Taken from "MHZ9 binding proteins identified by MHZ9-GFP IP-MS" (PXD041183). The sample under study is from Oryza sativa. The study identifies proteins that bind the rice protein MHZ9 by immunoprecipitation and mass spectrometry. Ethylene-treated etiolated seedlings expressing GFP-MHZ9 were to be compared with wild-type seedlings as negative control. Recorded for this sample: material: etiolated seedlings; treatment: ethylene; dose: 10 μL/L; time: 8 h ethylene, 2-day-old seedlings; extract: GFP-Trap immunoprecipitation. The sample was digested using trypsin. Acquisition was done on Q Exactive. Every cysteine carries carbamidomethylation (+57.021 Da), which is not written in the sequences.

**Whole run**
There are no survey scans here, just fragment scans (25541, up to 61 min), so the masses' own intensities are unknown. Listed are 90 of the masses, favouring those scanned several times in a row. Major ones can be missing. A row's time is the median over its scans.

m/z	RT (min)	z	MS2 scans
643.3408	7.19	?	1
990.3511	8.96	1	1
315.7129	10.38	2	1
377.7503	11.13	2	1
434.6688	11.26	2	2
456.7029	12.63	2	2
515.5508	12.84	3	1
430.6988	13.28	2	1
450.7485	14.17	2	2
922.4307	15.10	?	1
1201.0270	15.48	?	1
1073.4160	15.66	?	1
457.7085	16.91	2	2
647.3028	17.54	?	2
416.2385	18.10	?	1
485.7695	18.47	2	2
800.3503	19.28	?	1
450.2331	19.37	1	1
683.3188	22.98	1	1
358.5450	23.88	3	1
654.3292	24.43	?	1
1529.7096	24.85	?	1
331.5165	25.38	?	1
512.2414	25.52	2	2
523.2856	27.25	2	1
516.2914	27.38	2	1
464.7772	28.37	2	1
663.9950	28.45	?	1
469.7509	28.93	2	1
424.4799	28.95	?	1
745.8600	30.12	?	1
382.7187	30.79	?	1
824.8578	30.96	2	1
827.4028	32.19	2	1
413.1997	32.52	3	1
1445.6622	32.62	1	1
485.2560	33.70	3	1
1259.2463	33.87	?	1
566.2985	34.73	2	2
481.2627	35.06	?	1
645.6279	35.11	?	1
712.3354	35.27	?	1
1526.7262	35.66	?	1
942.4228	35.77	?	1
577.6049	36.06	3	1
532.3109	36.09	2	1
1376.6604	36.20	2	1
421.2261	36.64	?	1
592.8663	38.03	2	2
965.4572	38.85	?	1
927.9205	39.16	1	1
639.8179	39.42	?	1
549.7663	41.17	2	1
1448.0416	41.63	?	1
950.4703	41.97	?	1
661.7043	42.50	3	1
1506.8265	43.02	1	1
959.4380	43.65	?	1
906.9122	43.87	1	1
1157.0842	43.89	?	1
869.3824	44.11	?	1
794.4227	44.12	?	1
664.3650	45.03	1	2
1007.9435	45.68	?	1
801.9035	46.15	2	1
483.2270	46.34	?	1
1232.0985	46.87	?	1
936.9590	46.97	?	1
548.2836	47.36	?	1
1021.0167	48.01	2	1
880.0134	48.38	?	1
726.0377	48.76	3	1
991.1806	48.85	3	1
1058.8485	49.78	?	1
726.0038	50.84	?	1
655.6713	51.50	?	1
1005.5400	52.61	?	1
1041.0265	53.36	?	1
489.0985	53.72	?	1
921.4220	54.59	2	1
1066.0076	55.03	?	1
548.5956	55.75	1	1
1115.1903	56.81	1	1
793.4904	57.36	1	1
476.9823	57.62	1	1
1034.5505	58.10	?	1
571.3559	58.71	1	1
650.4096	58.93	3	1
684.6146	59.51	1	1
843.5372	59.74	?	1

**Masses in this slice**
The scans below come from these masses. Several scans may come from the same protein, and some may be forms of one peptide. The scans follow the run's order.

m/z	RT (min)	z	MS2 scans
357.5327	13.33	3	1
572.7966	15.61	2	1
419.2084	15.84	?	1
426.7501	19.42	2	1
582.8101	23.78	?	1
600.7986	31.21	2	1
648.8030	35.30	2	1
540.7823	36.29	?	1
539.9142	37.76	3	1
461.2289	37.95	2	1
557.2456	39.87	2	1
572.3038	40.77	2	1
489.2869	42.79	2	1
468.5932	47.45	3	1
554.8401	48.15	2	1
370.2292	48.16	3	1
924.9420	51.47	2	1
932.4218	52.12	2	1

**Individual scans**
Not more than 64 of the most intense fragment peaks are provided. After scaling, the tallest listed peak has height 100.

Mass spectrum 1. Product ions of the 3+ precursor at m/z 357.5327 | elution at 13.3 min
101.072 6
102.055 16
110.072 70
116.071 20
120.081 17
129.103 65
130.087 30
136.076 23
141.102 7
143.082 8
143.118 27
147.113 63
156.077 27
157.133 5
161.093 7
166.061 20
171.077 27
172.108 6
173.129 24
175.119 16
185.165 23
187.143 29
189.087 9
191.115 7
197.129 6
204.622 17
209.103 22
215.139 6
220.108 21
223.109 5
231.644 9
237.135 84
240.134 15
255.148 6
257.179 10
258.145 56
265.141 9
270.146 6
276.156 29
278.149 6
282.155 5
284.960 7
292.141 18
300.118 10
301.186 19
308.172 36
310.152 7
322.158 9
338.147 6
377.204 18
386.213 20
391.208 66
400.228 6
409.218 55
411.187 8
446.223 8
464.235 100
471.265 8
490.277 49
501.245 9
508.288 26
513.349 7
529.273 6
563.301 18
Rank 1: VHATVVSTEK - 99%
Assignments: y1 at 147.113, y2 at 276.156, y3 at 377.204, y4 at 464.235, y5 at 563.301, y5++ at 282.155, b2 at 237.135, b3 at 308.172, b4 at 409.218, b5 at 508.288, y1-H2O at 129.103, y1-NH3 at 130.087, y2-H2O at 258.145, y4-H2O at 446.223, b4-H2O at 391.208, b5-H2O at 490.277, ST-CO internal at 161.093, ST-H2O internal at 171.077, ST internal at 189.087, HA internal at 209.103, HAT-H2O internal at 292.141, HAT internal at 310.152, imm(E) at 102.055, imm(H) at 110.072

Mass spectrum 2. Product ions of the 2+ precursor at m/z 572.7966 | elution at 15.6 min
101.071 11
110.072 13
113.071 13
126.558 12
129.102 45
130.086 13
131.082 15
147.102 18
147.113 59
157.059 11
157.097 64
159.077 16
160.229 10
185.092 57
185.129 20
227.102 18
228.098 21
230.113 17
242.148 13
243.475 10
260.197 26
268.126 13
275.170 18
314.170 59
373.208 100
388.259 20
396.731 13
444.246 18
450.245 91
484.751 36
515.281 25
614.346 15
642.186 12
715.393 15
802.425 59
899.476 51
Rank 1: ASSPSTVAAPEK - 99%
Assignments: y1 at 147.113, y3 at 373.208, y4 at 444.246, y5 at 515.281, y6 at 614.346, y7 at 715.393, y8 at 802.425, y9 at 899.476, y9++ at 450.245, b2 at 159.077, y1-H2O at 129.102, y1-NH3 at 130.086, y10-H2O++ at 484.751, b3-H2O at 228.098, a2 at 131.082, SP-CO internal at 157.097, SP internal at 185.092, PE internal at 227.102, VAA internal at 242.148

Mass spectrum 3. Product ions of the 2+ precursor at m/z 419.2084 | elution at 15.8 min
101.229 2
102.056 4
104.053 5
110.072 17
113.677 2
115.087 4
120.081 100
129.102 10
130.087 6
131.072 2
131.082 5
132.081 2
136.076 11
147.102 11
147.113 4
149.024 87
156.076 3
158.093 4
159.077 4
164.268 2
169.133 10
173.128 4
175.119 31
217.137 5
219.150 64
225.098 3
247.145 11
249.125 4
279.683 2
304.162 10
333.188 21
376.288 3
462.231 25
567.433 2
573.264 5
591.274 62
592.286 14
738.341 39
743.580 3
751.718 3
Rank 1: VFEEGTR - 99%
Assignments: y1 at 175.119, y3 at 333.188, y4 at 462.231, y5 at 591.274, y6 at 738.341, b2 at 247.145, y1-NH3 at 158.093, y5-H2O at 573.264, a2 at 219.150, GT-CO internal at 131.082, GT internal at 159.077, imm(E) at 102.056, imm(F) at 120.081

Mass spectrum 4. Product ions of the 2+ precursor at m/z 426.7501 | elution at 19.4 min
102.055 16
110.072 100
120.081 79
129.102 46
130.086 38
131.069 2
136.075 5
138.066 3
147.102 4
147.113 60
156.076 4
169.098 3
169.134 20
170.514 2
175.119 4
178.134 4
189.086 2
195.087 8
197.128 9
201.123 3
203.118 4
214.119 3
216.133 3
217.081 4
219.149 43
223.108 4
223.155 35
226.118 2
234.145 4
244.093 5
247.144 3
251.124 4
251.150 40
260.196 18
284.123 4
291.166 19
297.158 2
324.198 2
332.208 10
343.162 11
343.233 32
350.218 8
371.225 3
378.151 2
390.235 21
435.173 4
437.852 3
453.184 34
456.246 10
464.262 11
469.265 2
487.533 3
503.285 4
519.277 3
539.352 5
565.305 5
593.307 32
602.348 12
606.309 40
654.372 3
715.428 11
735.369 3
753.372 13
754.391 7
Rank 1: HLVNELK - 98%
Assignments: y1 at 147.113, y2 at 260.196, y4 at 503.285, y5 at 602.348, y6 at 715.428, b2 at 251.150, b3 at 350.218, b4 at 464.262, b5 at 593.307, b5++ at 297.158, y1-H2O at 129.102, y1-NH3 at 130.086, y3-H2O at 371.225, b3-H2O at 332.208, a2 at 223.155, a5 at 565.305, VN internal at 214.119, NE internal at 244.093, VNE internal at 343.162, LVNE internal at 456.246, imm(E) at 102.055, imm(H) at 110.072

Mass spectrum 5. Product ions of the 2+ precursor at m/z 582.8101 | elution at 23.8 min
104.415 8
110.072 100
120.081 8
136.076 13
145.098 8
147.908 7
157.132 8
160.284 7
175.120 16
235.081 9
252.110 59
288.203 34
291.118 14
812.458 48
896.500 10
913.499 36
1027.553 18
Rank 1: HNTPGQLELR - 99%
Assignments: y1 at 175.120, y2 at 288.203, y7 at 812.458, y8 at 913.499, y9 at 1027.553, b2 at 252.110, b2-NH3 at 235.081, imm(H) at 110.072

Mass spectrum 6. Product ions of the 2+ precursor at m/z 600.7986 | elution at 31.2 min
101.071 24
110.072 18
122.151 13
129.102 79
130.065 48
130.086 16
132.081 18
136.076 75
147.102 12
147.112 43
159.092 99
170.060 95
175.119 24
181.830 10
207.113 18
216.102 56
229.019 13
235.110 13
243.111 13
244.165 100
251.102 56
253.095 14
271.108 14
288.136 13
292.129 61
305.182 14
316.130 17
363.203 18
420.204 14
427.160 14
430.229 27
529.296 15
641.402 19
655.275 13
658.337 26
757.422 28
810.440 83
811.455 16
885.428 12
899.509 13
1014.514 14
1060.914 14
Rank 1: WEQVEVGEPK - 99%
Assignments: y1 at 147.112, y2 at 244.165, y4 at 430.229, y5 at 529.296, y6 at 658.337, y7 at 757.422, y9 at 1014.514, b2 at 316.130, y1-H2O at 129.102, y1-NH3 at 130.086, b3-NH3 at 427.160, b5-NH3 at 655.275, a2 at 288.136, imm(Q) at 101.071, imm(W) at 159.092

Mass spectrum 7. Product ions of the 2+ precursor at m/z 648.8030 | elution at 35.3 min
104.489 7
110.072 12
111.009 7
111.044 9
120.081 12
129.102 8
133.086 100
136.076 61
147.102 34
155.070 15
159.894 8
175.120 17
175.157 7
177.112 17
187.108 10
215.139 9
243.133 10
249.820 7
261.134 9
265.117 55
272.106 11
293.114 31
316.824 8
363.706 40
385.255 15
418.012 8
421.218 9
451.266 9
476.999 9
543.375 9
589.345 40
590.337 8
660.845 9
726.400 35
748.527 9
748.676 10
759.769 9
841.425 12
Rank 1: YEYDHGFPIR - 85%
Assignments: y1 at 175.120, y3 at 385.255, y5 at 589.345, y6 at 726.400, y6++ at 363.706, y7 at 841.425, y7++ at 421.218, b2 at 293.114, a2 at 265.117, imm(H) at 110.072, imm(F) at 120.081, imm(Y) at 136.076

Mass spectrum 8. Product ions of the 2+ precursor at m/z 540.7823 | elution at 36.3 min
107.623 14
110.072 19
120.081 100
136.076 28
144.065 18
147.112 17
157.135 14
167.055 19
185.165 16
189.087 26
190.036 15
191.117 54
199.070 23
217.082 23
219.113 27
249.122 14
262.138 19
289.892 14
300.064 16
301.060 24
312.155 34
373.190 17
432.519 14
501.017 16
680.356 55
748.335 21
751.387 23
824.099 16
Rank 1: DTLAFTAVDK - 90%
Assignments: y1 at 147.112, y2 at 262.138, y6 at 680.356, y7 at 751.387, b2 at 217.082, b2-H2O at 199.070, b3-H2O at 312.155, a2 at 189.087, AF-CO internal at 191.117, AF internal at 219.113, FT internal at 249.122, imm(F) at 120.081

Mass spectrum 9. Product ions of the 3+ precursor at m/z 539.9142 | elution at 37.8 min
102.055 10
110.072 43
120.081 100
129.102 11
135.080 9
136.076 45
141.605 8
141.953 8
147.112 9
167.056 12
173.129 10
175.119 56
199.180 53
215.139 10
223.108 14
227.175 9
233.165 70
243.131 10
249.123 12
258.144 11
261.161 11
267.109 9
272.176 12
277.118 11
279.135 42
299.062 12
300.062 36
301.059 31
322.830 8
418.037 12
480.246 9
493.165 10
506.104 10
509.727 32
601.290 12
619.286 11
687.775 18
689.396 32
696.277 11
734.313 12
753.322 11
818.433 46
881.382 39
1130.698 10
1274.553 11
Rank 1: LLEDEHFDGNSWR - 99%
Assignments: y1 at 175.119, y5 at 619.286, y6 at 734.313, y7 at 881.382, y8++ at 509.727, y11++ at 696.277, b2 at 227.175, y5-H2O at 601.290, y11-NH3++ at 687.775, a2 at 199.180, LE-CO internal at 215.139, LE internal at 243.131, imm(E) at 102.055, imm(H) at 110.072, imm(F) at 120.081

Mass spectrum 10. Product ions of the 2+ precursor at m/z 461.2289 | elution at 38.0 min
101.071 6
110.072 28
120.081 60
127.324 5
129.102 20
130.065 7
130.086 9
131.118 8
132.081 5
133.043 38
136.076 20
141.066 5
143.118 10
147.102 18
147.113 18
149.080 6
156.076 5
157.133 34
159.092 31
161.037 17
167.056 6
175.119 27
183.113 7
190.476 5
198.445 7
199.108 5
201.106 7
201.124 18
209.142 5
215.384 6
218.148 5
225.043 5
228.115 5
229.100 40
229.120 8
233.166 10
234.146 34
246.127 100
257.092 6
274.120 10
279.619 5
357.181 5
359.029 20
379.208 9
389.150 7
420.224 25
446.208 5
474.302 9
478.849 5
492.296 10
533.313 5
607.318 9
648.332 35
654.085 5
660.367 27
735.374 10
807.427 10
Rank 1: CIDIWSK - 98%
Assignments: y1 at 147.113, y2 at 234.146, y3 at 420.224, y4 at 533.313, y5 at 648.332, b2 at 274.120, b3 at 389.150, y1-H2O at 129.102, y1-NH3 at 130.086, a1 at 133.043, a2 at 246.127, imm(W) at 159.092

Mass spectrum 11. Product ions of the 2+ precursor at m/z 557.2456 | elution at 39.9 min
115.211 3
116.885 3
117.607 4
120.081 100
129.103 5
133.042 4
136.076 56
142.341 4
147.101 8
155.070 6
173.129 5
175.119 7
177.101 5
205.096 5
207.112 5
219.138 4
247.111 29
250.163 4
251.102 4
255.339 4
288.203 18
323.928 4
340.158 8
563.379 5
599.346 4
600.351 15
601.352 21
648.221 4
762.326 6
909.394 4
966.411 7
Rank 1: FGFDEDDIR - 99%
Assignments: y1 at 175.119, y2 at 288.203, y6 at 762.326, y7 at 909.394, y8 at 966.411, b2 at 205.096, a2 at 177.101, imm(F) at 120.081

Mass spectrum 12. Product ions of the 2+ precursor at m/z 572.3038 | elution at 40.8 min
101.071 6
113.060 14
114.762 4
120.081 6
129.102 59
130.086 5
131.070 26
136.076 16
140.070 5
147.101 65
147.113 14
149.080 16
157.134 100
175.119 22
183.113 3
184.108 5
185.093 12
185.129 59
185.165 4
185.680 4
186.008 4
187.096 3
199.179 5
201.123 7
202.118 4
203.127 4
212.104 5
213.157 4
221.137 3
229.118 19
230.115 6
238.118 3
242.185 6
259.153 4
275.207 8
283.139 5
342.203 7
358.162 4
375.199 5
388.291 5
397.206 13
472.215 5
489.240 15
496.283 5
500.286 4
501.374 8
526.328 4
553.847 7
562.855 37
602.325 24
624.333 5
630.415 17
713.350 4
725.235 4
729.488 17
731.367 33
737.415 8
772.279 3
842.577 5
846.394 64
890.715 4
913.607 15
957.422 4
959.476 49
Rank 1: ALLDELNAER - 99%
Assignments: y1 at 175.119, y3 at 375.199, y4 at 489.240, y5 at 602.325, y6 at 731.367, y7 at 846.394, y8 at 959.476, b2 at 185.129, y4-NH3 at 472.215, y6-H2O at 713.350, a2 at 157.134, LD-CO internal at 201.123, LD internal at 229.118, LLD internal at 342.203, LDE internal at 358.162

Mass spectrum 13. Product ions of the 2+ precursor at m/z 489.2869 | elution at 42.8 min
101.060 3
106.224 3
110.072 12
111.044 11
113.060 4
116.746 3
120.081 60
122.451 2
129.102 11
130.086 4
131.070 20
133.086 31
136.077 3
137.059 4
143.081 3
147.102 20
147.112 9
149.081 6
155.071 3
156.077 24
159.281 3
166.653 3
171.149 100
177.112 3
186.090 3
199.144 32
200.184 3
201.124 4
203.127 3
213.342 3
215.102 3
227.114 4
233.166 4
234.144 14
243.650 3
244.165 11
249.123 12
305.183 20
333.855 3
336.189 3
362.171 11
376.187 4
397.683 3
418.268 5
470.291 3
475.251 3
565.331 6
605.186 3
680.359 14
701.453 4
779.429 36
Rank 1: VVVDFLASK - 99%
Assignments: y1 at 147.112, y2 at 234.144, y3 at 305.183, y4 at 418.268, y5 at 565.331, y6 at 680.359, y7 at 779.429, b2 at 199.144, y1-H2O at 129.102, y1-NH3 at 130.086, y4-NH3++ at 201.124, a2 at 171.149, VD internal at 215.102, VDF internal at 362.171, DFL internal at 376.187, VDFL internal at 475.251, imm(F) at 120.081

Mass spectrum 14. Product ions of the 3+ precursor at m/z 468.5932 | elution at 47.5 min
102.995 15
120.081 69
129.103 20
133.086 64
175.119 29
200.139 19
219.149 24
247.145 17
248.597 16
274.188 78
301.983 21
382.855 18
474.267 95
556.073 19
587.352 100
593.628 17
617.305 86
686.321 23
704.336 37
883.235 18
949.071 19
Rank 1: TRPFDSILAEVR - 95%
Assignments: y1 at 175.119, y2 at 274.188, y4 at 474.267, y5 at 587.352, b5 at 617.305, b6 at 704.336, b6-H2O at 686.321, imm(F) at 120.081

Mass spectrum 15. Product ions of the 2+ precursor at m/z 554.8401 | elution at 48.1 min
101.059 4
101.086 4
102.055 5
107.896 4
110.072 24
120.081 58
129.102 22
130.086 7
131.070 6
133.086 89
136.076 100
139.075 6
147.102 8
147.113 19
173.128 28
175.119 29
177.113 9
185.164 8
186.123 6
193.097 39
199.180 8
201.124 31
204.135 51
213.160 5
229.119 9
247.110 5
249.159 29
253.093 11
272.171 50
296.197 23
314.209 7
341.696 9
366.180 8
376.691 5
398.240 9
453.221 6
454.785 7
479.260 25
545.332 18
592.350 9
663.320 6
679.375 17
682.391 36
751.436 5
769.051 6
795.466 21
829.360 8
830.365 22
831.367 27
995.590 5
Rank 1: LSIIHDLLGK - 99%
Assignments: y1 at 147.113, y2 at 204.135, y5 at 545.332, y6 at 682.391, y6++ at 341.696, y7 at 795.466, y7++ at 398.240, y8++ at 454.785, y9 at 995.590, b2 at 201.124, b3 at 314.209, b6 at 679.375, y1-H2O at 129.102, y1-NH3 at 130.086, y2-H2O at 186.123, b3-H2O at 296.197, a2 at 173.128, IHD internal at 366.180, IIHD internal at 479.260, imm(H) at 110.072

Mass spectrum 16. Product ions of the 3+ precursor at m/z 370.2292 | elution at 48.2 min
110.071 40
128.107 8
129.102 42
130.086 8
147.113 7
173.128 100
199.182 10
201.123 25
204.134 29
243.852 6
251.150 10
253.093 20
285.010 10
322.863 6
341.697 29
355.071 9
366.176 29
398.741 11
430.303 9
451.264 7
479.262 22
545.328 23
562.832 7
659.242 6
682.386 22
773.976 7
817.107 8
Same neutral mass as scan 15, in a different charge state and at about the same time. The peaks in common include scan 15's b2, y1, y2, y5, y6 and y6++.
Rank 1: LSIIHDLLGK - 99%
Assignments: y1 at 147.113, y2 at 204.134, y4 at 430.303, y5 at 545.328, y6 at 682.386, y6++ at 341.697, b2 at 201.123, y1-H2O at 129.102, y1-NH3 at 130.086, a2 at 173.128, IH internal at 251.150, HD internal at 253.093, IHD internal at 366.176, SIIH internal at 451.264, IIHD internal at 479.262, imm(H) at 110.071

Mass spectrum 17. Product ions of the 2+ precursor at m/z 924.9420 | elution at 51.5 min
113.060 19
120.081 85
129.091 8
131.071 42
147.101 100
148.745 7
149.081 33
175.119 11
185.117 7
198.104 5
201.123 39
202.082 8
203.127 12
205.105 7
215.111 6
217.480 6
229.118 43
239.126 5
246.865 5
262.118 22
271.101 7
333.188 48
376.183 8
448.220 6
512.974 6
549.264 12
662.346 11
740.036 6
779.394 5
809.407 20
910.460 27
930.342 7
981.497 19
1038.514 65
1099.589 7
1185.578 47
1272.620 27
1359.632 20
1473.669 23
Rank 1: DLFNSSFGATFLTDTGR - 99%
Assignments: y1 at 175.119, y3 at 333.188, y4 at 448.220, y5 at 549.264, y6 at 662.346, y7 at 809.407, y8 at 910.460, y9 at 981.497, y10 at 1038.514, y11 at 1185.578, y12 at 1272.620, y13 at 1359.632, y14 at 1473.669, b2 at 229.118, b3 at 376.183, y2-NH3 at 215.111, a2 at 201.123, NS internal at 202.082, FN internal at 262.118, imm(F) at 120.081

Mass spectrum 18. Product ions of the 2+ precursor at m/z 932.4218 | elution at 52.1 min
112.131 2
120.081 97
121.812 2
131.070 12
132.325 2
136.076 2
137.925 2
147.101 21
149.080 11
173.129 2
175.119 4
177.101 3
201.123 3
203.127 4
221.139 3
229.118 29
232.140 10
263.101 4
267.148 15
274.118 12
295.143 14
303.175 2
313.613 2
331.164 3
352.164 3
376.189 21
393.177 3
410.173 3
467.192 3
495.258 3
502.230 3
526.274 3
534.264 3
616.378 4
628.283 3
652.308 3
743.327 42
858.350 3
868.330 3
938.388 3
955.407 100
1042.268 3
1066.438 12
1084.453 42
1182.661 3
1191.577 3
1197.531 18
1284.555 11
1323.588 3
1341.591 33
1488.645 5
Rank 1: LDFFGSIEPDGCFFGR - 99%
Assignments: y1 at 175.119, y2 at 232.140, y4 at 526.274, y6 at 743.327, y7 at 858.350, y8 at 955.407, y9 at 1084.453, y10 at 1197.531, y11 at 1284.555, y12 at 1341.591, y13 at 1488.645, b2 at 229.118, b3 at 376.189, y8-NH3 at 938.388, y9-H2O at 1066.438, y12-H2O at 1323.588, a2 at 201.123, DF internal at 263.101, FF-CO internal at 267.148, FF internal at 295.143, FFG internal at 352.164, DFF internal at 410.173, DFFG internal at 467.192, imm(F) at 120.081

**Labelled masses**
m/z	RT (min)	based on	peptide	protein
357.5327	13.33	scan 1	VHATVVSTEK	Nucleotidase-like protein (A0A0P0XNA2)
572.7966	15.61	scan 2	ASSPSTVAAPEK	DAHPS2
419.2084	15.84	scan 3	VFEEGTR	60S ribosomal protein L27 (A3A5L7)
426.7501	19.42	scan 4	HLVNELK	Nucleotidase-like protein (A0A0P0XNA2)
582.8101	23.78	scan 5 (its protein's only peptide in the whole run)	HNTPGQLELR	rpl33 (rests on one peptide)
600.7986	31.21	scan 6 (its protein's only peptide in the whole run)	WEQVEVGEPK	Probable quinone oxidoreductase (Q10T48) (rests on one peptide)
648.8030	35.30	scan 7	YEYDHGFPIR	Nucleotidase-like protein (A0A0P0XNA2)
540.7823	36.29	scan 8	DTLAFTAVDK	Nucleotidase-like protein (A0A0P0XNA2)
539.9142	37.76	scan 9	LLEDEHFDGNSWR	Nucleotidase-like protein (A0A0P0XNA2)
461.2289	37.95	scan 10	CIDIWSK	Os10g0476700 protein (A0A8J8XSB7)
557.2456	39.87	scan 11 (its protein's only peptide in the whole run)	FGFDEDDIR	Latex-abundant protein (A0A0N7KDW9) (rests on one peptide)
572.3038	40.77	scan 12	ALLDELNAER	Nucleotidase-like protein (A0A0P0XNA2)
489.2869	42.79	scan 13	VVVDFLASK	Esterase (B9FRL0)
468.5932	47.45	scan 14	TRPFDSILAEVR	DAHPS2
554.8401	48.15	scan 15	LSIIHDLLGK	Nucleotidase-like protein (A0A0P0XNA2)
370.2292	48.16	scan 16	LSIIHDLLGK	Nucleotidase-like protein (A0A0P0XNA2)
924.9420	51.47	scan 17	DLFNSSFGATFLTDTGR	Nucleotidase-like protein (A0A0P0XNA2)
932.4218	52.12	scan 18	LDFFGSIEPDGCFFGR	Nucleotidase-like protein (A0A0P0XNA2)

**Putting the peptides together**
- Scans 1, 4, 7, 8, 9, 12, 15, 16, 17 and 18: 9 peptides of Nucleotidase-like protein (Os09g0424600, A0A0P0XNA2). These scans cover residues 121-127, 135-144, 158-173, 299-311, 341-350, 423-442, 448-457 and 466-482 of its 536 residues.
- Scans 2 and 14: 2 peptides of Phospho-2-dehydro-3-deoxyheptonate aldolase 2, chloroplastic (DAHPS2, Q75W16). These scans cover residues 59-70 and 440-451 of its 539 residues.